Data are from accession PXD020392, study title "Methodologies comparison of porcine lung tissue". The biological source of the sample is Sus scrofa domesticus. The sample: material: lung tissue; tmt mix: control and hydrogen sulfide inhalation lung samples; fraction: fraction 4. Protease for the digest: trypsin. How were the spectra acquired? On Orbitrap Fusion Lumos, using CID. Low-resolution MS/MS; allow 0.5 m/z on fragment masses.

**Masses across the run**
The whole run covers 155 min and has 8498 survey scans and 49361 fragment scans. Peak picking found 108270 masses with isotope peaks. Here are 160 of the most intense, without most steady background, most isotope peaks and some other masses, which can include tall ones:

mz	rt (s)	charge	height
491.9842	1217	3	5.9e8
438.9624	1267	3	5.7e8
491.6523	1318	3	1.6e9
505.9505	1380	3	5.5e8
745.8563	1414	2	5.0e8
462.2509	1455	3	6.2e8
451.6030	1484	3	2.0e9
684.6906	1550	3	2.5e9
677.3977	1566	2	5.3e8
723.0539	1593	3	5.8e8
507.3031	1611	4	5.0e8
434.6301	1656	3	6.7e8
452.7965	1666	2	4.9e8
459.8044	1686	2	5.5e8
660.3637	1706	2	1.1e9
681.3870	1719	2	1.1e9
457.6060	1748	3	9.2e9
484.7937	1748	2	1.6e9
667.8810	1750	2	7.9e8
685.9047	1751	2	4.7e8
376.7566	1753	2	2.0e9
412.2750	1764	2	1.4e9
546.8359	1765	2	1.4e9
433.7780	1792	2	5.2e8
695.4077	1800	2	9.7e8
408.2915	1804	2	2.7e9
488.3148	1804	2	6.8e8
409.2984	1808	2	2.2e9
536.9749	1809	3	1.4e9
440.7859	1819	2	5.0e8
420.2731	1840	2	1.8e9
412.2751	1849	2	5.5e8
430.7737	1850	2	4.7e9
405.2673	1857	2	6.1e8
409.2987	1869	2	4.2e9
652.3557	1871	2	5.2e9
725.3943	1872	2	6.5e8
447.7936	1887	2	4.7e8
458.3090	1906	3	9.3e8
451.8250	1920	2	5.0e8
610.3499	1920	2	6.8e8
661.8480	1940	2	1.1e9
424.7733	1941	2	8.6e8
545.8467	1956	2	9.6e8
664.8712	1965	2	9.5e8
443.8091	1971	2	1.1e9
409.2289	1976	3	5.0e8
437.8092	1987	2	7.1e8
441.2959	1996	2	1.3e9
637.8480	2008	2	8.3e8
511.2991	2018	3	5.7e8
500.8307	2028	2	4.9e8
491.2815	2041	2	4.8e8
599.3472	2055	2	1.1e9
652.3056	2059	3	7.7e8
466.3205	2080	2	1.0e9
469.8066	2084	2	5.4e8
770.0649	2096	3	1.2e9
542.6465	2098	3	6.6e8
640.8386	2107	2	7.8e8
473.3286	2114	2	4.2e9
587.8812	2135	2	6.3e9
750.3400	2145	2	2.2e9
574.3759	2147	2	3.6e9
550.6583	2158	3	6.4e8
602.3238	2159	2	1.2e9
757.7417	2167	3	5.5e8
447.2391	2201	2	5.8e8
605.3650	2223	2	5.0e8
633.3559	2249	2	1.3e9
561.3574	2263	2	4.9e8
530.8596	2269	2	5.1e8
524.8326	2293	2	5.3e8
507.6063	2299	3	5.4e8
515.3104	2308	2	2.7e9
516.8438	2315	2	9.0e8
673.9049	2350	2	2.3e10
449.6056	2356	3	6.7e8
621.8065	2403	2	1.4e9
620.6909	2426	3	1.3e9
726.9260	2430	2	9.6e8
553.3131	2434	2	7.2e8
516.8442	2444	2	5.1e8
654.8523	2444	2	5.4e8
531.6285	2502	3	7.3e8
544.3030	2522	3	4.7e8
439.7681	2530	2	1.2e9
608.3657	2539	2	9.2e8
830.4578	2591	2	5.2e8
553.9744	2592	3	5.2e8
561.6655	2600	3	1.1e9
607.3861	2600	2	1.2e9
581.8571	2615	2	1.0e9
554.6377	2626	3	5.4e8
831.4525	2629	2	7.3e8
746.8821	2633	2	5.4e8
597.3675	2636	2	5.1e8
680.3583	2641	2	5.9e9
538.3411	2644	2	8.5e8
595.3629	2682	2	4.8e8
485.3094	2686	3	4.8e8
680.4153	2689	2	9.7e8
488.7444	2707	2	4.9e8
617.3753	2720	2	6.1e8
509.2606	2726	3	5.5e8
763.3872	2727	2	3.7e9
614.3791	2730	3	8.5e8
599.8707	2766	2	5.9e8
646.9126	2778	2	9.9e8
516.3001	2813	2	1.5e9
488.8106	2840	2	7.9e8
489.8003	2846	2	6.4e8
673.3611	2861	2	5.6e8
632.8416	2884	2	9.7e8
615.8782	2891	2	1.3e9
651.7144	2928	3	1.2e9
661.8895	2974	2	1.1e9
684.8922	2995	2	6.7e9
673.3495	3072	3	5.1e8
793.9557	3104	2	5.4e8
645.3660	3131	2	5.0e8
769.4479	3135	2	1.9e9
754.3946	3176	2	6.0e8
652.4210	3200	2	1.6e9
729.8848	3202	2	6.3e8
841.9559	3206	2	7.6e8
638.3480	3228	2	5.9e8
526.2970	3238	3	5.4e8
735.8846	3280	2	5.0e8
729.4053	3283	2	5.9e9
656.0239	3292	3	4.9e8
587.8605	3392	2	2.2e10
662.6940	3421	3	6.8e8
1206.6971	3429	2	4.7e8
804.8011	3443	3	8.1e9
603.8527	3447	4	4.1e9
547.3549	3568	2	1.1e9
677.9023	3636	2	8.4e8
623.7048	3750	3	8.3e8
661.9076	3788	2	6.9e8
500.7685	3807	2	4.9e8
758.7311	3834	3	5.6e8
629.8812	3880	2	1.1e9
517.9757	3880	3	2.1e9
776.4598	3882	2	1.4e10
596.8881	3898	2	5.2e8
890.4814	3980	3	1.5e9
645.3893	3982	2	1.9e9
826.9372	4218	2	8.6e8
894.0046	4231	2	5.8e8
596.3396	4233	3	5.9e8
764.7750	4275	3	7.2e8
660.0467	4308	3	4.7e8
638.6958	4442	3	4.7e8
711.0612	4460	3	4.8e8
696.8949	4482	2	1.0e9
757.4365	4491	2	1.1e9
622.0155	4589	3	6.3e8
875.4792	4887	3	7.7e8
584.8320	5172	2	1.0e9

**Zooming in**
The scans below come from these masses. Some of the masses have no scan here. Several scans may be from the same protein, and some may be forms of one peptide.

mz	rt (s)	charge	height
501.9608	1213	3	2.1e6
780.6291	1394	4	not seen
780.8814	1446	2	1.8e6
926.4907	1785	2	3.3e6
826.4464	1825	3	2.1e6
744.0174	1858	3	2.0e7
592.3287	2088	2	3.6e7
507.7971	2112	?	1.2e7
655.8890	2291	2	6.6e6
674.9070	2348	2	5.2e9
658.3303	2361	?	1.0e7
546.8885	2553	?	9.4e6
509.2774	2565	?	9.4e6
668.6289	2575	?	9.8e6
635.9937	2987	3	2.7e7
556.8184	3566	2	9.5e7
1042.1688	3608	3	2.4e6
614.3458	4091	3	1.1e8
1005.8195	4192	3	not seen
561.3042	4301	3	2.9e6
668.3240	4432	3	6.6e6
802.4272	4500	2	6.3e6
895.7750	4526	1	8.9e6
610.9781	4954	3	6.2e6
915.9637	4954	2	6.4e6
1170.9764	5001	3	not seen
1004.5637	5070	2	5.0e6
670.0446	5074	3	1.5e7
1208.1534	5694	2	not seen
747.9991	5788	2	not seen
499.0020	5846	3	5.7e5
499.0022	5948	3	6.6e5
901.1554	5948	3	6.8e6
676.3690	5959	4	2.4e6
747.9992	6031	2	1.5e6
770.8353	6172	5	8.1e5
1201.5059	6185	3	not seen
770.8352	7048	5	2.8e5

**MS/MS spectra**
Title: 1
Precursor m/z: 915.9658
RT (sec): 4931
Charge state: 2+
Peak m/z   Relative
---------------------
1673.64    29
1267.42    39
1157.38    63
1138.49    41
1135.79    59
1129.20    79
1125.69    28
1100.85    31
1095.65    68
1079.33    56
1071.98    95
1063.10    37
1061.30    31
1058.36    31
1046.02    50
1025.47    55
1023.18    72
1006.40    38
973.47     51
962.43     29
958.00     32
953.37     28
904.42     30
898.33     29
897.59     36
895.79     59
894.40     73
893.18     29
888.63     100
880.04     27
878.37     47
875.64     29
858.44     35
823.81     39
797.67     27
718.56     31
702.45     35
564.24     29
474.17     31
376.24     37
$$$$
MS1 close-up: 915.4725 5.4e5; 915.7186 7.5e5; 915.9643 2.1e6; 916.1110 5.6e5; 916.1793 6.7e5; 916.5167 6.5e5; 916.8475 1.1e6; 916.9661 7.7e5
Assignment: (tmt)-DESLGFFIENQFR
Assignment confidence: 0.99
Source protein: Transferrin receptor protein 1 (TFRC, Q8HZV3)
Explained peaks:
b2 474.17
y4 564.24
b6 878.37
y7 953.37
b7 1025.47
b8 1138.49
y9 1157.38
b9 1267.42

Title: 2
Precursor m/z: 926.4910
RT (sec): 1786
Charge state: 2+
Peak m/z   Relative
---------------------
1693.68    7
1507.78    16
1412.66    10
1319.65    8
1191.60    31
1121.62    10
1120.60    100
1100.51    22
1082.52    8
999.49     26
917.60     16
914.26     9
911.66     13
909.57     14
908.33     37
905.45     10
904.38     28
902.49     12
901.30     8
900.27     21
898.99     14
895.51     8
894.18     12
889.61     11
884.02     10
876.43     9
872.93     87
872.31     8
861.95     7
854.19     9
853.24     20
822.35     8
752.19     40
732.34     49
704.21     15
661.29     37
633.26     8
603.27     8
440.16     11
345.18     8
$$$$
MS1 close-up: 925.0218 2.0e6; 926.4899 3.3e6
Assignment: (tmt)-DSTQAPAVTPQSPPAR
Assignment confidence: 0.99
Source protein: Carnitine O-palmitoyltransferase 2, mitochondrial (CPT2, A0A8D0Y0J7)
Explained peaks:
b1 345.18
y4 440.16
a4 633.26
b4 661.29
a5 704.21
b5 732.34
y7 752.19
y8 853.24
y8 13C 854.19
a7 872.31
b7 900.27
b7 13C 901.30
parent-H2O^2+ 917.60
b8 999.49
b9-H2O 1082.52
b9 1100.51
y11 1120.60
y11 13C 1121.62
y12 1191.60
y13 1319.65
b12 1412.66
y15 1507.78

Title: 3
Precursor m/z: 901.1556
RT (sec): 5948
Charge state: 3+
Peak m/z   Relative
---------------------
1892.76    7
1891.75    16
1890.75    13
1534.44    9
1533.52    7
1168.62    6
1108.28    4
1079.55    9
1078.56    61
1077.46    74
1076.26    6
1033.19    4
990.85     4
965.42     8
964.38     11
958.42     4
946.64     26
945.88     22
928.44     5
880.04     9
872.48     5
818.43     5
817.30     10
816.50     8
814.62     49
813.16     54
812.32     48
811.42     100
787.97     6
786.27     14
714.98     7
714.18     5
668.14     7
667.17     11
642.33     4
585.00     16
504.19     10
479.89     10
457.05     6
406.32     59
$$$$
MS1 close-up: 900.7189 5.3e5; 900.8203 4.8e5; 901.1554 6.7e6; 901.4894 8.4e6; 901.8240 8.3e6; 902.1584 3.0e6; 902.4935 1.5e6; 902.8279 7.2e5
Assignment: (tmt)-EDPFVFIPEDDPLFPPIQK(tmt)
Assignment confidence: 0.99
Source protein: tRNA (cytosine(34)-C(5))-methyltransferase (NSUN2, A0A5G2QSP5)
Explained peaks:
y5^2+ 406.32
y6^2+ 479.89
y2 504.19
y8^2+ 585.00
y9^2+ 642.33
y5 811.42
y5 13C 812.32
y12^2+ 813.16
b5 817.30
b5 13C 818.43
b13^2+ 872.48
b14^2+ 945.88
y6 958.42
b6 964.38
b6 13C 965.42
b7 1077.46
b7 13C 1078.56
y8 1168.62
b11 1533.52
b14 1890.75
b14 13C 1891.75

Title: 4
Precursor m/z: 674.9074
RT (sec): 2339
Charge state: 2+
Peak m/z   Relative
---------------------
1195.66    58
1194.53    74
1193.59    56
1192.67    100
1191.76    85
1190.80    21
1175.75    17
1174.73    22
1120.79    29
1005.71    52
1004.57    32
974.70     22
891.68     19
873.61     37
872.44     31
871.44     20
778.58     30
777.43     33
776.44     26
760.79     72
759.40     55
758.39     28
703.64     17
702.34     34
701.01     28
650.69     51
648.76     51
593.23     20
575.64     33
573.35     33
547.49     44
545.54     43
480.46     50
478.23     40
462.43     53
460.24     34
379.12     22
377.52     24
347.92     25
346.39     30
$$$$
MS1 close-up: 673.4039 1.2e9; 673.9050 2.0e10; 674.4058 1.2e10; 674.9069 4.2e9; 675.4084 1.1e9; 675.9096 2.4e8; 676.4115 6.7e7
Assignment: (tmt)-FTLGLRAWR
Assignment confidence: 0.55
Source protein: Paired domain-containing protein (A0A8D2CD63), if the peptide is right
Explained peaks:
b1 377.52
b2-H2O 460.24
b2 478.23
b3-H2O 573.35
y6 758.39
y7 871.44
b8 1174.73
b8 13C 1175.75

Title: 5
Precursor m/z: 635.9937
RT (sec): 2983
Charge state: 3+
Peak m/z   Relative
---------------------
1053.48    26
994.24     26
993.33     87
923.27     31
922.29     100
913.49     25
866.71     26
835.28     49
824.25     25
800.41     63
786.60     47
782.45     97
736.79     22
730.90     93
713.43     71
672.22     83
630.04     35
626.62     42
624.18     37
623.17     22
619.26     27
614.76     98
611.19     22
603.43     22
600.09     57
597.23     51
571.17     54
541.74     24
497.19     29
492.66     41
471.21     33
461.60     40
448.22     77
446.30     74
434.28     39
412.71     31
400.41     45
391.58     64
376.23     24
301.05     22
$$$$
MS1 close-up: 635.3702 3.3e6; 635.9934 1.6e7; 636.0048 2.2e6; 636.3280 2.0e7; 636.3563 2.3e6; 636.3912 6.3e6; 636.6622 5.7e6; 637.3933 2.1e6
Assignment: (tmt)-TDPGLSIASYTHVC(cam)R
Assignment confidence: 0.99
Source protein: UPAR/Ly6 domain-containing protein (A0A8D0NWG3)
Explained peaks:
y3 434.28
b2 446.30
b7-H2O^2+ 448.22
y7^2+ 461.60
b8^2+ 492.66
y8^2+ 497.19
y4 571.17
y10^2+ 597.23
b4 600.09
parent-H2O^3+ 630.04
y5 672.22
b5 713.43
y13^2+ 730.90
b12^2+ 736.79
b13^2+ 786.60
b6 800.41
y6 835.28
b14^2+ 866.71
b7 913.49
y7 922.29
y7 13C 923.27
y8 993.33
y8 13C 994.24
b9-H2O 1053.48

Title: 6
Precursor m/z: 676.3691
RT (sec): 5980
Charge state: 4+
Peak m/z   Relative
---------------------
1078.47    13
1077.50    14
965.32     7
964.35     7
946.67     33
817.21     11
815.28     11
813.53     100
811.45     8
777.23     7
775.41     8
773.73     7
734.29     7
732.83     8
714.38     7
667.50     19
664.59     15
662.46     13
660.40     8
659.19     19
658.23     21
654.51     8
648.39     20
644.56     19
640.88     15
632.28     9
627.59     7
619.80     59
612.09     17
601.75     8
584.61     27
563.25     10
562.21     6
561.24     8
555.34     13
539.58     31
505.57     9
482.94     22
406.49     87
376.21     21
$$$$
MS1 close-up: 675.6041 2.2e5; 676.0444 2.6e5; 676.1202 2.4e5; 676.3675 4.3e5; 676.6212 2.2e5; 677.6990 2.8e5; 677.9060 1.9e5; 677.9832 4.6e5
Assignment: (tmt)-EDPFVFIPEDDPLFPPIQK(tmt) as its M+1 isotope
Assignment confidence: 0.90
Source protein: tRNA (cytosine(34)-C(5))-methyltransferase (NSUN2, A0A5G2QSP5)
Explained peaks:
y1 376.21
y5^2+ 406.49
y4 714.38
y5 811.45
b5 817.21
b6 964.35
b7 1077.50

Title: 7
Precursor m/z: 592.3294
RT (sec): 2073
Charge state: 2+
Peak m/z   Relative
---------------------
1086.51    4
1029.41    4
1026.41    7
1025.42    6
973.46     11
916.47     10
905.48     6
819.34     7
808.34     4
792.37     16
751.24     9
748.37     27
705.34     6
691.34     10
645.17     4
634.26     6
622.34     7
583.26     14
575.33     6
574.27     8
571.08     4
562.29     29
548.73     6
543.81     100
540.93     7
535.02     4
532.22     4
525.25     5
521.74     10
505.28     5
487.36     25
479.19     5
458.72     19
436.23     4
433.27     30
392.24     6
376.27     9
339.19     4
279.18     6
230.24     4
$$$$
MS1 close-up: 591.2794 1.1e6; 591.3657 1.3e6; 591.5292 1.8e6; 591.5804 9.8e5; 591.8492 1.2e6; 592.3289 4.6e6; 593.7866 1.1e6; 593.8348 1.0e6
Assignment: (ac)-VHLSAEEK(tmt)
Assignment confidence: 0.99
Source protein: Hemoglobin subunit beta (HBB, P02067) (or a close relative)
Explained peaks:
b2 279.18
y1 376.27
b3 392.24
b4 479.19
y2 505.28
y7^2+ 521.74
b5-H2O 532.22
parent-H2O^2+ 583.26
y3 634.26
y4 705.34
y5 792.37
b7 808.34
y6 905.48
y7-NH3 1025.42

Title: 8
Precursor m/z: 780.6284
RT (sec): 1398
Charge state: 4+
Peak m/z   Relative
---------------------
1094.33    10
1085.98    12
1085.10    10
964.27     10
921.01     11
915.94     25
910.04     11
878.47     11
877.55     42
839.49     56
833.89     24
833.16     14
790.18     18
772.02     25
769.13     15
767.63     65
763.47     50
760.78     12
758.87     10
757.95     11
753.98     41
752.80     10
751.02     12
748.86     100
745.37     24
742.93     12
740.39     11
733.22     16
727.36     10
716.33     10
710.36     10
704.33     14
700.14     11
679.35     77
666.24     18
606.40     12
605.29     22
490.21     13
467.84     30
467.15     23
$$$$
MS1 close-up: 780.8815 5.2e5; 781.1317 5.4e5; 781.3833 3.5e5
Assignment: no confident match

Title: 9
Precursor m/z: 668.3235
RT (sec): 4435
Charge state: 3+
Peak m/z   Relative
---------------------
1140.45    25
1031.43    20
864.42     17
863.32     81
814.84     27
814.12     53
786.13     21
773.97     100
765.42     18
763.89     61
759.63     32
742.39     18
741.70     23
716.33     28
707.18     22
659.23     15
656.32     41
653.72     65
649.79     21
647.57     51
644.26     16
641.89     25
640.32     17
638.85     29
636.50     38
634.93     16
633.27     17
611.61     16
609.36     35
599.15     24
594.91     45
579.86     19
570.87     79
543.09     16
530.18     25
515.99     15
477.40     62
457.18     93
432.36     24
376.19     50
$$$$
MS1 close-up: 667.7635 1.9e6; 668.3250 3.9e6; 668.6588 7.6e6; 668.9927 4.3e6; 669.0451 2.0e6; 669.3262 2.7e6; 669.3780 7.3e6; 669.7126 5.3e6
Assignment: (tmt)-DGQWFPAWDDVPQGR
Assignment confidence: 0.90
Source protein: tRNA (cytosine(34)-C(5))-methyltransferase (NSUN2, A0A5G2QSP5)
Explained peaks:
b5^2+ 432.36
y4 457.18
b3 530.18
y10^2+ 570.87
b8^2+ 609.36
y11^2+ 644.26
b4 716.33
b11^2+ 773.97
b5 863.32
b5 13C 864.42
b7 1031.43
y10 1140.45

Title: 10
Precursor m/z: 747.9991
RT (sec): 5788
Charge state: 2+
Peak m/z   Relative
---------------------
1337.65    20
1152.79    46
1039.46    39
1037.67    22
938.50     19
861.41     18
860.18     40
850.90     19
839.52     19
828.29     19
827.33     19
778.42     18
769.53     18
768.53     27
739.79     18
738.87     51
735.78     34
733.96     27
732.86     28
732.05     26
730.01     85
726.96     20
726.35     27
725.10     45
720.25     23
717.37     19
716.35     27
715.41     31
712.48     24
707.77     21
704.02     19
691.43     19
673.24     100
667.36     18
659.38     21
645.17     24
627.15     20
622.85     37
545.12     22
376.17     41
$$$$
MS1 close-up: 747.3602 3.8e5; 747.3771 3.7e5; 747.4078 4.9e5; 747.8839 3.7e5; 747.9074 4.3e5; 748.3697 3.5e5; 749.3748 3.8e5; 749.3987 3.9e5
Assignment: (tmt)-LLGNVIVVVLAR
Assignment confidence: 0.90
Could also be: (tmt)-LLGNVLVVVLAR (0.10)
I/L variants: identical fragment masses.
Source protein: Hemoglobin subunit beta (HBB, P02067) (or a close relative)
Explained peaks (best match):
b4 627.15
parent-H2O^2+ 738.87
b6 839.52
b7 938.50
b8 1037.67
y10 1039.46
y11 1152.79

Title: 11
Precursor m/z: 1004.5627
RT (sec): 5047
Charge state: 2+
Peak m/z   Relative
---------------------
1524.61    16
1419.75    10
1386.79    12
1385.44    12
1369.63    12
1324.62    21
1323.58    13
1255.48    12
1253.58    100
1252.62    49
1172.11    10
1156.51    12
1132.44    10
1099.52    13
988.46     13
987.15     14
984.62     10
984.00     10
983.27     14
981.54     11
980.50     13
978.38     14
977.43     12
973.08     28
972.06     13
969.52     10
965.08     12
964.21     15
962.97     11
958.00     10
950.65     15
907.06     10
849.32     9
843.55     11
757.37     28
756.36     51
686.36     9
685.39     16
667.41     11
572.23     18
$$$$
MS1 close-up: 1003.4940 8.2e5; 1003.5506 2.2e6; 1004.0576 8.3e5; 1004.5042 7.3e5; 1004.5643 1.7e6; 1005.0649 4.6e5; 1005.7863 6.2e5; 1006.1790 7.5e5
Assignment: (tmt)-AAISLAPGPPPFGLEWR
Assignment confidence: 0.60
Source protein: Tapasin (A0A8D0SI13), if the peptide is right
Explained peaks:
b4 572.23
b5-H2O 667.41
b5 685.39
b5 13C 686.36
b6 756.36
b6 13C 757.37
y11 1252.62
y12 1323.58

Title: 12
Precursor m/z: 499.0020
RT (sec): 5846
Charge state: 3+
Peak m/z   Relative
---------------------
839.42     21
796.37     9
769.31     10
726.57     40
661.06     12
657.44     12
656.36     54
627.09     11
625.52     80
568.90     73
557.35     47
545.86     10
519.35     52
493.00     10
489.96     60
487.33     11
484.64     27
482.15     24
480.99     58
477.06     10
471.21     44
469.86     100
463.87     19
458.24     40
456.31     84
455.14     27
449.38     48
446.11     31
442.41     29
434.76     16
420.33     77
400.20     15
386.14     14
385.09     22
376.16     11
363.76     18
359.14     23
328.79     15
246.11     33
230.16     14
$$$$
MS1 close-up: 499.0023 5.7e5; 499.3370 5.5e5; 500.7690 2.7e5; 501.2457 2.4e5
Assignment: (tmt)-LLGNVIVVVLAR
Assignment confidence: 0.90
Could also be: (tmt)-LLGNVLVVVLAR (0.10)
I/L variants: identical fragment masses.
Source protein: Hemoglobin subunit beta (HBB, P02067) (or a close relative)
Explained peaks (best match):
y2 246.11
y6^2+ 328.79
y3 359.14
y7^2+ 385.09
b6^2+ 420.33
y8^2+ 434.76
b2 456.31
y4 458.24
b7^2+ 469.86
parent-H2O^3+ 493.00
b8^2+ 519.35
y5 557.35
b9^2+ 568.90
b10^2+ 625.52
y6 656.36
y6 13C 657.44
b11^2+ 661.06
b5 726.57
b6 839.42

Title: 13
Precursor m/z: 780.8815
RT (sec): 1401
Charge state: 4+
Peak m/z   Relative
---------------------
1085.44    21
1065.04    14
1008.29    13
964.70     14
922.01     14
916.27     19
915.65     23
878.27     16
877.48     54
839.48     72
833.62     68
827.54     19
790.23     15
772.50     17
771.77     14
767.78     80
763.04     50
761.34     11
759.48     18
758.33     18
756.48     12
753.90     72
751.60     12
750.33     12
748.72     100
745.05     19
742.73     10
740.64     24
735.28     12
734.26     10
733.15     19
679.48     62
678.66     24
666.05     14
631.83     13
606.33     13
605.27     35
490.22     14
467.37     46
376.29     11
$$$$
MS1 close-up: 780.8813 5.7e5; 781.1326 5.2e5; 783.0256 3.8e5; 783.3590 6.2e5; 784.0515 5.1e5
Assignment: (tmt)-HTRPPDPPASAPPDSSSSNN(deam)GSQDNK(tmt) as its M+1 isotope
Assignment confidence: 0.50
Could also be: (tmt)-HTRPPDPPASAPPDSSSSN(deam)NGSQDNK(tmt) as its M+1 isotope (0.30)
Source protein: Thyroid hormone receptor interactor 10 (TRIP10, A0A8D1V388), if the peptide is right
Explained peaks (best match):
y1 376.29
b6^2+ 467.37
y2 490.22
y3 605.27
y4 733.15
y4 13C 734.26
b20^3+ 748.72
b14^2+ or y14^2+ 833.62
y6 877.48

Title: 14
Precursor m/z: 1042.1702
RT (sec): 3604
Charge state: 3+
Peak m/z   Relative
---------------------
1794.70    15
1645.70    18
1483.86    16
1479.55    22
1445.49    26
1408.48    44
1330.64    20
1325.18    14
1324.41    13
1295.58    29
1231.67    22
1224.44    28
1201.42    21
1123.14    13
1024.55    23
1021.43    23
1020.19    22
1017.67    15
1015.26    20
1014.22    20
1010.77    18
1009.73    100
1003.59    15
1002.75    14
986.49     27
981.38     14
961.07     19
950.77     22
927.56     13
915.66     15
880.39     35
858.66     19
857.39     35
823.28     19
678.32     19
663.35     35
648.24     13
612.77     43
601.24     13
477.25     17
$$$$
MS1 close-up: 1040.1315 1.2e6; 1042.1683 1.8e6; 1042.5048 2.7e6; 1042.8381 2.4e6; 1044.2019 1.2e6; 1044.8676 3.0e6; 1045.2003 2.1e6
Assignment: (tmt)-ETFASDTNEALASLDESQEGHGETK(tmt)
Assignment confidence: 0.99
Source protein: Phosphorylated adapter RNA export protein (PHAX, A0A286ZSR2)
Explained peaks:
y2 477.25
y9^2+ 601.24
b9^2+ 612.77
b10^2+ 648.24
y4 663.35
b4 678.32
y13^2+ 823.28
y6 857.39
b6 880.39
y15^2+ 915.66
y16^2+ 950.77
b7 981.38
y7 986.49
y17^2+ 1015.26
y19^2+ 1123.14
y9 1201.42
b9 1224.44
b21^2+ 1231.67
b10 1295.58
y10 1330.64
b11 1408.48
y11 1445.49
b12 1479.55
y13 1645.70
b15 1794.70

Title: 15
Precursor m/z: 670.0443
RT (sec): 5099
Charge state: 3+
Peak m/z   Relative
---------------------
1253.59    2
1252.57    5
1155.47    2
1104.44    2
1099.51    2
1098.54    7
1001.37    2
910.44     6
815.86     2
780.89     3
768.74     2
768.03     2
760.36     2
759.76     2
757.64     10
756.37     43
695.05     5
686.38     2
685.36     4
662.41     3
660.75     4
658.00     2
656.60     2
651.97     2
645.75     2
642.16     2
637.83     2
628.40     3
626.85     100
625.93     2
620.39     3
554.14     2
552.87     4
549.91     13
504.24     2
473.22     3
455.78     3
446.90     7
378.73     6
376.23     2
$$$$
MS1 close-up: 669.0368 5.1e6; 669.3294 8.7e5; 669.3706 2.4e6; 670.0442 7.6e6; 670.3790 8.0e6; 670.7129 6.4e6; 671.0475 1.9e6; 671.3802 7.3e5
Assignment: (tmt)-AAISLAPGPPPFGLEWR
Assignment confidence: 0.90
Source protein: Tapasin (A0A8D0SI13)
Explained peaks:
b6^2+ 378.73
b8-H2O^2+ 446.90
b8^2+ 455.78
y3-NH3 473.22
y9^2+ 549.91
b10^2+ 552.87
y11^2+ 626.85
y12^2+ 662.41
b5 685.36
b5 13C 686.38
b6 756.37
b14^2+ 760.36
b8 910.44
y9 1098.54
y9 13C 1099.51
y11 1252.57
y11 13C 1253.59

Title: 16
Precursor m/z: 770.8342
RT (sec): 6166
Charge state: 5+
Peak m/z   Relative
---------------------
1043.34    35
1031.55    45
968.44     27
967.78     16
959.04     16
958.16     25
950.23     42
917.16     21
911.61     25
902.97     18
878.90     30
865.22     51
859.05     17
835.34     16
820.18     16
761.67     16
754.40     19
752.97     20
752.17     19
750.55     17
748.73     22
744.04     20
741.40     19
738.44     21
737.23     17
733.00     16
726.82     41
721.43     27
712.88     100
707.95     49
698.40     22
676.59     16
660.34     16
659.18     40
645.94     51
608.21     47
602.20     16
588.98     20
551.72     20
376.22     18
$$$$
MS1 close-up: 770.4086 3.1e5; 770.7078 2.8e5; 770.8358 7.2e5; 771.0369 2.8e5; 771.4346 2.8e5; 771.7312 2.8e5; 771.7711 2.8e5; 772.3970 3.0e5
Assignment: (tmt)-VHLSAEEK(tmt)EAVLGLWGK(tmt)VNVDEVGGEALGR as its M+1 isotope
Assignment confidence: 0.95
Source protein: Hemoglobin subunit beta (HBB, P02067) (or a close relative)
Explained peaks:
y6 602.20
y12^2+ or b13^3+ 608.21
y7 659.18
y7 13C 660.34
b15^3+ 707.95
b16^3+ 726.82
b9^2+ or y8-NH3 741.40
y15^2+ 865.22
b13^2+ 911.61
b19^3+ 917.16
b20^3+ 950.23
y16^2+ 958.16
b22^3+ 1031.55
y18^2+ 1043.34

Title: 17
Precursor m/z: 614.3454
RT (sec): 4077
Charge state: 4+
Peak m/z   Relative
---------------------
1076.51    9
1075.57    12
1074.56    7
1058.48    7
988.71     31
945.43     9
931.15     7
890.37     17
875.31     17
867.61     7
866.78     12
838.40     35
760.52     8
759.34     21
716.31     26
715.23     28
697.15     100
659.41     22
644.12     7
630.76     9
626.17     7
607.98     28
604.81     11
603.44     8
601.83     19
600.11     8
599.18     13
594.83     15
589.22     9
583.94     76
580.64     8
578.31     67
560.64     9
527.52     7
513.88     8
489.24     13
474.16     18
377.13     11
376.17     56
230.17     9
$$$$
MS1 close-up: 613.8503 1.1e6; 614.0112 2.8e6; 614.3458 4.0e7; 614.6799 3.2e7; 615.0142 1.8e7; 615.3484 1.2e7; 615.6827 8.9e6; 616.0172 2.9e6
Assignment: unidentified

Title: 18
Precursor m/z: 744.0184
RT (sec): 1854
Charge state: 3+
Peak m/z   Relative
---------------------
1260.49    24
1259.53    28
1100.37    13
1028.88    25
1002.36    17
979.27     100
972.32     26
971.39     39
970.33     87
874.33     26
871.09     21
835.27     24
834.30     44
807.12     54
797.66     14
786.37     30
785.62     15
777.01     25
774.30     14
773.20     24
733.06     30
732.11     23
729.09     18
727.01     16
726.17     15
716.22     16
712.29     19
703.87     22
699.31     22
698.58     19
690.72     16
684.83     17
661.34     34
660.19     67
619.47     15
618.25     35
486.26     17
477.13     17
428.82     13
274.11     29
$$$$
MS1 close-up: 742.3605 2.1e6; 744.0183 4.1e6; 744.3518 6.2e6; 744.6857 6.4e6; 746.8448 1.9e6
Assignment: (tmt)-DAEDLTQQEHTDQSEVR
Assignment confidence: 0.99
Source protein: Interferon-stimulated protein 56 (IFIT1, J7FIC7)
Explained peaks:
y2 274.11
y8-H2O^2+ 477.13
y8^2+ 486.26
y5 618.25
b4 660.19
b4 13C 661.34
b10^2+ 699.31
y6-NH3 716.22
y12^2+ 729.09
b5 773.20
b5 13C 774.30
y13-H2O^2+ 777.01
y13^2+ 786.37
b12^2+ 807.12
y7 834.30
y7 13C 835.27
b13^2+ 871.09
b6 874.33
b15-H2O^2+ or b15-NH3^2+ 970.33
b15^2+ 979.27
b7 1002.36
b16^2+ 1028.88
y9 1100.37
b9 1259.53
b9 13C 1260.49

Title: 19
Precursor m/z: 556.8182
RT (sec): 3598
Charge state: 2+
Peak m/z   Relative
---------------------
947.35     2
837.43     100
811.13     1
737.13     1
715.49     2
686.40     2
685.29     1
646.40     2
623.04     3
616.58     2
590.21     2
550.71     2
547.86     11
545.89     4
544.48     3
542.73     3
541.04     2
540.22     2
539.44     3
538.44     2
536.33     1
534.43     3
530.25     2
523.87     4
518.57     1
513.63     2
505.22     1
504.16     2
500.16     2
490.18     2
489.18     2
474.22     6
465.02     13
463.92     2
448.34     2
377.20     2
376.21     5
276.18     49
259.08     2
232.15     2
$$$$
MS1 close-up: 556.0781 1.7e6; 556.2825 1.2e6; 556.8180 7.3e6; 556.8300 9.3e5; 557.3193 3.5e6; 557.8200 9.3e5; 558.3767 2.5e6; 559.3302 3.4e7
Assignment: (tmt)-FFVVDTR
Assignment confidence: 0.75
Source protein: Dipeptidyl peptidase 4 (DPP4, P22411), if the peptide is right
Explained peaks:
y2 276.18
b1 377.20
parent-H2O^2+ 547.86
b5 837.43

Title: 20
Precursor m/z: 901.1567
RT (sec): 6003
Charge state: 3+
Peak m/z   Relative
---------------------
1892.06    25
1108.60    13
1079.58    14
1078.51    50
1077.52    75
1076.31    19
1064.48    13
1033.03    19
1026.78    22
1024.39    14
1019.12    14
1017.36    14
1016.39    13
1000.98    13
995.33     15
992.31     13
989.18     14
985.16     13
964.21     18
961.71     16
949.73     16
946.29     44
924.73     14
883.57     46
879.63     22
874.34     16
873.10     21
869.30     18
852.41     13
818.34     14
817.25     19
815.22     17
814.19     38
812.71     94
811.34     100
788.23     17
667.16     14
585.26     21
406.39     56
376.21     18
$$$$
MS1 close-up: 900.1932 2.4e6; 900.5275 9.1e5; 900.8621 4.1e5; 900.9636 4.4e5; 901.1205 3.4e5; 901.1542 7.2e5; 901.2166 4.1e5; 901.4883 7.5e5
Same precursor as scan 3. The peaks in common include scan 3's b5, b6, b7, y5, y5^2+, y8^2+ and y12^2+.
Assignment: (tmt)-EDPFVFIPEDDPLFPPIQK(tmt)
Assignment confidence: 0.90
Source protein: tRNA (cytosine(34)-C(5))-methyltransferase (NSUN2, A0A5G2QSP5)
Explained peaks:
y1 376.21
y5^2+ 406.39
y8^2+ 585.26
y5 811.34
y12^2+ 812.71
b5 817.25
y13^2+ 869.30
b14^2+ or b6-H2O 946.29
b6 964.21
y15^2+ 992.31
b7 1077.52
b7 13C 1078.51

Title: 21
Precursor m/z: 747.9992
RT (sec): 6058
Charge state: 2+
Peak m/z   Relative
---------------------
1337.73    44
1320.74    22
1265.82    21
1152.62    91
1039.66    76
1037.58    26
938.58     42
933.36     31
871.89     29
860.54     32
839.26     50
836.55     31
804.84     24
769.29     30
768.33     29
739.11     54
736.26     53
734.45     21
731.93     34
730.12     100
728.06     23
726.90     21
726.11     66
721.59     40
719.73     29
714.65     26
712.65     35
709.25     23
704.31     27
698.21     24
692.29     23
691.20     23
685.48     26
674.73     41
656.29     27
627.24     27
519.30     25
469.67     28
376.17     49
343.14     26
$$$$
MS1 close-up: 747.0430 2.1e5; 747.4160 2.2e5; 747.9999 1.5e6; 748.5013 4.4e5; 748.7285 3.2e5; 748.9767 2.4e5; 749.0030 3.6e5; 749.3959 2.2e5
Same precursor as scan 10, but 4 min later. Recurring here: scan 10's b4, b6, b7, b8, y10 and y11.
Assignment: (tmt)-LLGNVIVVVLAR
Assignment confidence: 0.90
Could also be: (tmt)-LLGNVLVVVLAR (0.10)
I/L variants: identical fragment masses.
Source protein: Hemoglobin subunit beta (HBB, P02067) (or a close relative)
Explained peaks (best match):
b1 343.14
b4 627.24
y6 656.29
a5 698.21
b5-NH3 709.25
b5 726.11
parent-H2O^2+ 739.11
y7 769.29
b6 839.26
b7 938.58
b8 1037.58
y10 1039.66
y11 1152.62
b11 1320.74

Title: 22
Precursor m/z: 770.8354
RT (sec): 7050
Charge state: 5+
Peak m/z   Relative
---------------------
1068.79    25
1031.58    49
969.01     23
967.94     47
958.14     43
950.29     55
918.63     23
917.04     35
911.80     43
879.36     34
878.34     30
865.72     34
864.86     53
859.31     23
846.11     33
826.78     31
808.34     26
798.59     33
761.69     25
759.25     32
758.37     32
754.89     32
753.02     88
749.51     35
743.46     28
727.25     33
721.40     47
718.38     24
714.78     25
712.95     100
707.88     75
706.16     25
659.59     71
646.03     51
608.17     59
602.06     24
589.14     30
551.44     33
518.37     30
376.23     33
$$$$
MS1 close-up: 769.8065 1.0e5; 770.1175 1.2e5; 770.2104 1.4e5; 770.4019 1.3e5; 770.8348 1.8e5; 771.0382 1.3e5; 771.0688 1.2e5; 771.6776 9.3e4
Assignment: (tmt)-VHLSAEEK(tmt)EAVLGLWGK(tmt)VNVDEVGGEALGR as its M+1 isotope
Assignment confidence: 0.90
Source protein: Hemoglobin subunit beta (HBB, P02067) (or a close relative)
Explained peaks:
a3 or y11^2+ 551.44
y6 602.06
y7 659.59
b15^3+ 707.88
y8 758.37
b17^3+ 846.11
y15^2+ 864.86
b13^2+ 911.80
b19^3+ 917.04
y16^2+ 958.14
b22^3+ 1031.58

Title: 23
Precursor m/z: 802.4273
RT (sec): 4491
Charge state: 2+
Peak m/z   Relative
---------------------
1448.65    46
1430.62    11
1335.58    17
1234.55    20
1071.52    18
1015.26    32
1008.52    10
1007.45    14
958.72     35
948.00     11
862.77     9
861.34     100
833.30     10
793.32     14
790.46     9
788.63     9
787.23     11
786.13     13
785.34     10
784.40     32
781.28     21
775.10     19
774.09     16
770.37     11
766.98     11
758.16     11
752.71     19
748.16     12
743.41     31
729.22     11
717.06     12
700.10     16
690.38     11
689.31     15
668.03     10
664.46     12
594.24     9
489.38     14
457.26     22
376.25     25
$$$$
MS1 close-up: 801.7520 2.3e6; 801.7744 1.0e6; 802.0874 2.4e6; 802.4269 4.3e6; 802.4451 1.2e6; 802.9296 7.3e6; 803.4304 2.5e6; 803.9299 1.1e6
Assignment: (tmt)-C(cam)FGPGLPLYTLH
Assignment confidence: 0.99
Source protein: Dipeptidyl peptidase 4 (DPP4, P22411)
Explained peaks:
y8^2+ 457.26
b3 594.24
y6 743.41
b5 748.16
parent-H2O^2+ 793.32
b6 861.34
b8 1071.52
b9 1234.55
b10 1335.58
b11-H2O 1430.62
b11 1448.65

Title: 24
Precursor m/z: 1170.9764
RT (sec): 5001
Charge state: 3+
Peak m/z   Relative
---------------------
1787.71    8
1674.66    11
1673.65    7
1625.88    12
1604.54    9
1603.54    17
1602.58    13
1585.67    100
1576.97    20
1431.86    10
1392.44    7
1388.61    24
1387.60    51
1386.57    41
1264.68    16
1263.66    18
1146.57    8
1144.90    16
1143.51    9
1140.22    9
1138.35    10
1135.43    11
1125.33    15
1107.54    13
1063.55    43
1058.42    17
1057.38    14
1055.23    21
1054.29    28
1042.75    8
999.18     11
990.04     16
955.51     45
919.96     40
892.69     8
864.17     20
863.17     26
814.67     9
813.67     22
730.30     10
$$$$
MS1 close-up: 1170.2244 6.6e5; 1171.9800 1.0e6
Assignment: (tmt)-LPPLPSLTSQPHQVLASEPIPFSDLQQVSR
Assignment confidence: 0.90
Source protein: Late endosomal/lysosomal adaptor, MAPK and MTOR activator 1 (LAMTOR1, A0A4X1UYG1)
Explained peaks:
y6 730.30
b13^2+ 813.67
b14^2+ 863.17
b15^2+ 919.96
b16^2+ 955.51
b17-NH3^2+ or b17-H2O^2+ 990.04
b18^2+ 1063.55
a9 1107.54
b9 1135.43
b10 1263.66
b10 13C 1264.68
y12 1386.57
y14-NH3 1585.67
y14 1602.58
b13 1625.88
y15 1673.65

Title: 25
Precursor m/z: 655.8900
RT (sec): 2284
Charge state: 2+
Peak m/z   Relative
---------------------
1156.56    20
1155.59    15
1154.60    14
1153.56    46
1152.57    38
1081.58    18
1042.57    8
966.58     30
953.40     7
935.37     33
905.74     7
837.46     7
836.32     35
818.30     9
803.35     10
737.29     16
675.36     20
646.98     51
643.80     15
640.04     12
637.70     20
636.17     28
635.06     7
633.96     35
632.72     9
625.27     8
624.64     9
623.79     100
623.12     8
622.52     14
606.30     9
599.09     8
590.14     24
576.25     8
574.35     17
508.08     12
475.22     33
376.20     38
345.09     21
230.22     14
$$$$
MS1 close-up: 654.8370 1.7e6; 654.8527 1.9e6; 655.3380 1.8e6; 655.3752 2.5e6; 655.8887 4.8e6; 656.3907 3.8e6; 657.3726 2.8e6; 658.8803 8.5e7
Assignment: (tmt)-DYQTVVK(tmt)
Assignment confidence: 0.99
Source protein: Serine/threonine-protein phosphatase (PPP5C, A0A8D1XA88)
Explained peaks:
b1 345.09
y1 376.20
y2 475.22
b2 508.08
y3 574.35
b3 636.17
parent-H2O^2+ 646.98
y4 675.36
b4 737.29
y5 803.35
b5-H2O 818.30
b5 836.32
b5 13C 837.46
b6 935.37
y6 966.58

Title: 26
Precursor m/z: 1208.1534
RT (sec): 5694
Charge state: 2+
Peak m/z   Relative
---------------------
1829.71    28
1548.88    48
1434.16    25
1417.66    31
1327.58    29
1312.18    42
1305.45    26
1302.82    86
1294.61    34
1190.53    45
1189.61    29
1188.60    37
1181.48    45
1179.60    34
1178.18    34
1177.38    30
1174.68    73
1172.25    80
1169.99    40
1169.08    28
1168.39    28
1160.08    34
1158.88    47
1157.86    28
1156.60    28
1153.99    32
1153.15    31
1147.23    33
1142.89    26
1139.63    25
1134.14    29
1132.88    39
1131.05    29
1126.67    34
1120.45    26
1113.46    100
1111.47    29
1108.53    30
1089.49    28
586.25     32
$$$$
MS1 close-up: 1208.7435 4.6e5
Assignment: (tmt)-IDSPSGIVN(deam)GYFWYPLK(tmt)
Assignment confidence: 0.15
Could also be: (tmt)-NVSAC(cam)LVFSSREMLSQK(tmt) as its M+1 isotope (0.10)
More than one peptide fits the precursor and some of the fragments.
Source protein: Carboxypeptidase M (CPM, A0A287AW11), if the peptide is right
Explained peaks (best match):
y3 586.25
b9 1113.46
y8 1302.82
y9 1417.66
b14 1829.71

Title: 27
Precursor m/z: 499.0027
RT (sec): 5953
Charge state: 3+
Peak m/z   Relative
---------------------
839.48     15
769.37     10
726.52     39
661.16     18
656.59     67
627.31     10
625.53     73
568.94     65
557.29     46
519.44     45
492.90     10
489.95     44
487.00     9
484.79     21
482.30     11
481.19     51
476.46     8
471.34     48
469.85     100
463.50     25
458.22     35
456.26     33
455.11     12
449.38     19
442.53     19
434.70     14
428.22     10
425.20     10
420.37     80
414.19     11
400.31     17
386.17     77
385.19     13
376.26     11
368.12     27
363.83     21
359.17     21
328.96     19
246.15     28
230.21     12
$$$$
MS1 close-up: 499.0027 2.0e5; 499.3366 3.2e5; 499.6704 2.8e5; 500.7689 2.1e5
Same precursor as scan 12, but 2 min later. Recurring here: that scan's b11^2+, y2, y3, y4, y5, y6^2+, y7^2+ and y8^2+.
Assignment: (tmt)-LLGNVIVVVLAR
Assignment confidence: 0.90
Could also be: (tmt)-LLGNVLVVVLAR (0.10)
I/L variants: identical fragment masses.
Source protein: Hemoglobin subunit beta (HBB, P02067) (or a close relative)
Explained peaks (best match):
y2 246.15
y6^2+ 328.96
y3 359.17
b5^2+ 363.83
y7^2+ 385.19
b6^2+ 420.37
a2 428.22
y8^2+ 434.70
b2 456.26
y4 458.22
b7^2+ 469.85
parent-H2O^3+ 492.90
b8^2+ 519.44
y5 557.29
b9^2+ 568.94
b10^2+ 625.53
b4 627.31
b11^2+ 661.16
b5 726.52
y7 769.37
b6 839.48

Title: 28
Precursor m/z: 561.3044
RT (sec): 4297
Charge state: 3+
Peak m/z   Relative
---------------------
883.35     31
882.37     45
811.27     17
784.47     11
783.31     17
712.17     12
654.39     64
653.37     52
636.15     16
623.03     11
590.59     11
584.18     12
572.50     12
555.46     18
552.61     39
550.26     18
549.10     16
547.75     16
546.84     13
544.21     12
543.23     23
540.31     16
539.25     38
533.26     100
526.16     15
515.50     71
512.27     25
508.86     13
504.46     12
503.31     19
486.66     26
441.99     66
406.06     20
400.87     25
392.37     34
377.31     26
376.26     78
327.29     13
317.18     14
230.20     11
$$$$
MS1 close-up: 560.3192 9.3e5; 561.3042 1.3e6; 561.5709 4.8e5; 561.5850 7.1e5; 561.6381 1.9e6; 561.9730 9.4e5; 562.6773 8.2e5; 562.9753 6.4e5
Assignment: (tmt)-YGFDVAFNYK(tmt)
Assignment confidence: 0.99
Source protein: Prostaglandin reductase 1 (PTGR1, Q29073)
Explained peaks:
y3^2+ 327.29
y1 376.26
y1 13C 377.31
y4^2+ 400.87
b5^2+ 406.06
b6^2+ 441.99
b7^2+ 515.50
y2 539.25
y2 13C 540.31
y7^2+ 543.23
parent-H2O^3+ 555.46
b8^2+ 572.50
y3 653.37
b4 712.17
b5 811.27
b6 882.37
b6 13C 883.35

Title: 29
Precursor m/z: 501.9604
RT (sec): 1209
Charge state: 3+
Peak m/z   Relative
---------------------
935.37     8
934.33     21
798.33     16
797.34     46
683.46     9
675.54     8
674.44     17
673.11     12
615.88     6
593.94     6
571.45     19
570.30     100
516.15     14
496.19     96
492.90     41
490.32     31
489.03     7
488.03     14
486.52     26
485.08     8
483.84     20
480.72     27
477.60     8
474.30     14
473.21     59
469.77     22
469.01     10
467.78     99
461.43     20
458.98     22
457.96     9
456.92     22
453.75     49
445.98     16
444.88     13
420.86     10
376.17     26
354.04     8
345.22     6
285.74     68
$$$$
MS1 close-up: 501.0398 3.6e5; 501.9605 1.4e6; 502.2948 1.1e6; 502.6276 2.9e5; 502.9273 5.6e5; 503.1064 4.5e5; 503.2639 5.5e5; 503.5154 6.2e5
Assignment: (tmt)-SPPTANHPPK(tmt)
Assignment confidence: 0.99
Source protein: RCSD domain containing 1 (RCSD1, A0A8D1GXR9)
Explained peaks:
y3^2+ 285.74
y4^2+ 354.04
y1 376.17
b7^2+ 467.78
y2 473.21
y2 13C 474.30
parent-H2O^3+ 496.19
b8^2+ 516.15
y3 570.30
y3 13C 571.45
b6 797.34
b6 13C 798.33
b7 934.33
b7 13C 935.37

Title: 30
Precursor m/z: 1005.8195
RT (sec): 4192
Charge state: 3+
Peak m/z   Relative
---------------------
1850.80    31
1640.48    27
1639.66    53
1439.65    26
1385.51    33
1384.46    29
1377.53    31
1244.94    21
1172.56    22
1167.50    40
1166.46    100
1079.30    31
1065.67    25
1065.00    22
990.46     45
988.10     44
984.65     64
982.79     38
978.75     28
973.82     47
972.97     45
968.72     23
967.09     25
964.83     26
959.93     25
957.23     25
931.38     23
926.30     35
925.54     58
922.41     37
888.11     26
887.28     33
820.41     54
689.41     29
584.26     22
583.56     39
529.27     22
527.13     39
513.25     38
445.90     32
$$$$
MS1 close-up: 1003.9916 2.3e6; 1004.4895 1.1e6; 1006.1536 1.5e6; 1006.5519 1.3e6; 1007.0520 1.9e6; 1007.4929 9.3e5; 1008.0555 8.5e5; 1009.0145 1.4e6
Assignment: (tmt)-C(cam)EM(ox)SHYIPLPASPDWVSGLTPEQR
Assignment confidence: 0.90
Source protein: Tapasin (A0A8D0SI13)
Explained peaks:
b5^2+ 445.90
b6^2+ 527.13
y4 529.27
b7^2+ 583.56
y15^2+ 820.41
y8 887.28
b14^2+ 922.41
y17^2+ 925.54
b16^2+ 1065.00
b7 1166.46
b7 13C 1167.50
y10 1172.56
y12 1384.46
y15 1639.66
y15 13C 1640.48

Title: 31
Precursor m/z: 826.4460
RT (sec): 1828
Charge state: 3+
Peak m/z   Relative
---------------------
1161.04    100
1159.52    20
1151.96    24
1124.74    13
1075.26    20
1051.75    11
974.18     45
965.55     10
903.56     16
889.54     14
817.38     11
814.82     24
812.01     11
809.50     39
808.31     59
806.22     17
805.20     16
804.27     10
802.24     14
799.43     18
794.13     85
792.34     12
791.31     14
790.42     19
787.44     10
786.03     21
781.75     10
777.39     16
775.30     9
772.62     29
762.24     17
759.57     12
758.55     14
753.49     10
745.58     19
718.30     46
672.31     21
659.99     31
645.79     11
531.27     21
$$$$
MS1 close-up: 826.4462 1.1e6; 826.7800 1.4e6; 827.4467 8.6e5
Assignment: (tmt)-VSDNTTNK(tmt)PTEC(cam)PQAK(tmt)
Assignment confidence: 0.90
Source protein: Inactive tyrosine-protein kinase PEAK1 (A0A8D0MWG8)
Explained peaks:
b3 531.27
b8^2+ 659.99
y4 672.31
b12^2+ 903.56
y13^2+ 974.18
b15^2+ 1051.75
y15^2+ 1075.26
y8 1159.52

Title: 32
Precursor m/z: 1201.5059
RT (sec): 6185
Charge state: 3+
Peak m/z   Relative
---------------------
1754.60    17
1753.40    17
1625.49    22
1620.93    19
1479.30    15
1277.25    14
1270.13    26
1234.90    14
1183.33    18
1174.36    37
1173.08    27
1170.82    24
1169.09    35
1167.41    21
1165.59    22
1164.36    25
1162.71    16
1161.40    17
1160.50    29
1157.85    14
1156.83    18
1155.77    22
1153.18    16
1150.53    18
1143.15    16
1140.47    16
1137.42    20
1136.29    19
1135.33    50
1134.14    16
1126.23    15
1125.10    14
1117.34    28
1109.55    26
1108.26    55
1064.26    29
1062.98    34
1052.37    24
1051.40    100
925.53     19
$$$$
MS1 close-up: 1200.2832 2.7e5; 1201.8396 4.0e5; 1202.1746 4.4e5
Assignment: (tmt)-IN(deam)ETDTFGPGDDDEIQFDDIADDDEDIDDI
Assignment confidence: 0.50
Source protein: non-specific serine/threonine protein kinase (RPS6KA3, A0A8D1EA29), if the peptide is right
Explained peaks:
b15^2+ 925.53
b7 1051.40
b7 13C 1052.37
b17^2+ 1062.98
y9 1064.26
b8 1108.26
y10-H2O 1117.34
y10 1135.33
y10 13C 1136.29
b19-H2O^2+ 1169.09
b20^2+ 1234.90
b21^2+ 1270.13
b27^2+ 1620.93
y14 1625.49

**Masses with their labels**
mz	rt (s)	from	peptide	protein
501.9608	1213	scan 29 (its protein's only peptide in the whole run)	(tmt)-SPPTANHPPK(tmt)	RCSD1 (rests on one peptide)
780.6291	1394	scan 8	unknown	-
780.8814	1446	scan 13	(tmt)-HTRPPDPPASAPPDSSSSNN(deam)GSQDNK(tmt) as its M+1 isotope (uncertain)	TRIP10, if the peptide is right
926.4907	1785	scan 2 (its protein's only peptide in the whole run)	(tmt)-DSTQAPAVTPQSPPAR	CPT2 (rests on one peptide)
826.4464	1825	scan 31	(tmt)-VSDNTTNK(tmt)PTEC(cam)PQAK(tmt)	Inactive tyrosine-protein kinase PEAK1 (A0A8D0MWG8)
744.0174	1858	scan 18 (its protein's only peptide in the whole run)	(tmt)-DAEDLTQQEHTDQSEVR	IFIT1 (rests on one peptide)
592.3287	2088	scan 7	(ac)-VHLSAEEK(tmt)	HBB (or a close relative)
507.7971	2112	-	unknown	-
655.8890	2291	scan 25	(tmt)-DYQTVVK(tmt)	PPP5C
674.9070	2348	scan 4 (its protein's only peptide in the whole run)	(tmt)-FTLGLRAWR (uncertain)	Paired domain-containing protein (A0A8D2CD63), if the peptide is right (rests on one peptide)
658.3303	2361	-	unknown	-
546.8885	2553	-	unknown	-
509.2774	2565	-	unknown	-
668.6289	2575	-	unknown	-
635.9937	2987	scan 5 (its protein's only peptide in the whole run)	(tmt)-TDPGLSIASYTHVC(cam)R	UPAR/Ly6 domain-containing protein (A0A8D0NWG3) (rests on one peptide)
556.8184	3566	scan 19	(tmt)-FFVVDTR (uncertain)	DPP4, if the peptide is right
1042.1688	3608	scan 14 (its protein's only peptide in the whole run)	(tmt)-ETFASDTNEALASLDESQEGHGETK(tmt)	PHAX (rests on one peptide)
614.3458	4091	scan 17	unknown	-
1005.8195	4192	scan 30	(tmt)-C(cam)EM(ox)SHYIPLPASPDWVSGLTPEQR	Tapasin (A0A8D0SI13)
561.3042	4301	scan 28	(tmt)-YGFDVAFNYK(tmt)	PTGR1
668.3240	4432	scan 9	(tmt)-DGQWFPAWDDVPQGR	NSUN2
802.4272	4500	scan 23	(tmt)-C(cam)FGPGLPLYTLH	DPP4
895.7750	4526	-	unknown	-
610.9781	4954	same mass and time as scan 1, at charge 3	(tmt)-DESLGFFIENQFR	TFRC
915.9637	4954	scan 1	(tmt)-DESLGFFIENQFR	TFRC
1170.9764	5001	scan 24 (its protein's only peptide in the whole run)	(tmt)-LPPLPSLTSQPHQVLASEPIPFSDLQQVSR	LAMTOR1 (rests on one peptide)
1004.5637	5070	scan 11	(tmt)-AAISLAPGPPPFGLEWR (uncertain)	Tapasin (A0A8D0SI13), if the peptide is right
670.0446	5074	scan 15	(tmt)-AAISLAPGPPPFGLEWR	Tapasin (A0A8D0SI13)
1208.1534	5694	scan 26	(tmt)-IDSPSGIVN(deam)GYFWYPLK(tmt) (only a guess)	CPM, if the peptide is right
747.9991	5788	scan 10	(tmt)-LLGNVIVVVLAR	HBB (or a close relative)
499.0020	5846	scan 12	(tmt)-LLGNVIVVVLAR	HBB (or a close relative)
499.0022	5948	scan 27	(tmt)-LLGNVIVVVLAR	HBB (or a close relative)
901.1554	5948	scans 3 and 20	(tmt)-EDPFVFIPEDDPLFPPIQK(tmt)	NSUN2
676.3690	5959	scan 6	(tmt)-EDPFVFIPEDDPLFPPIQK(tmt) as its M+1 isotope	NSUN2
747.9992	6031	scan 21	(tmt)-LLGNVIVVVLAR	HBB (or a close relative)
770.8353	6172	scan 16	(tmt)-VHLSAEEK(tmt)EAVLGLWGK(tmt)VNVDEVGGEALGR as its M+1 isotope	HBB (or a close relative)
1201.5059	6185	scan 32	(tmt)-IN(deam)ETDTFGPGDDDEIQFDDIADDDEDIDDI (uncertain)	RPS6KA3, if the peptide is right
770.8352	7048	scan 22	(tmt)-VHLSAEEK(tmt)EAVLGLWGK(tmt)VNVDEVGGEALGR as its M+1 isotope	HBB (or a close relative)

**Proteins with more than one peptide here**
- Scans 3, 6, 9 and 20: 2 peptides of tRNA (cytosine(34)-C(5))-methyltransferase (NSUN2, A0A5G2QSP5). These scans cover residues 567-581 and 714-732 of its 992 residues.
- Scans 7, 10, 12, 16, 21, 22 and 27: 3 peptides of Hemoglobin subunit beta (HBB, P02067). These scans cover residues 2-31 and 106-117 of its 147 residues.
- Scans 15 and 30: 2 peptides of Tapasin (A0A8D0SI13). These scans cover residues 92-115 and 192-208 of its 506 residues. Scan 11 may belong here too.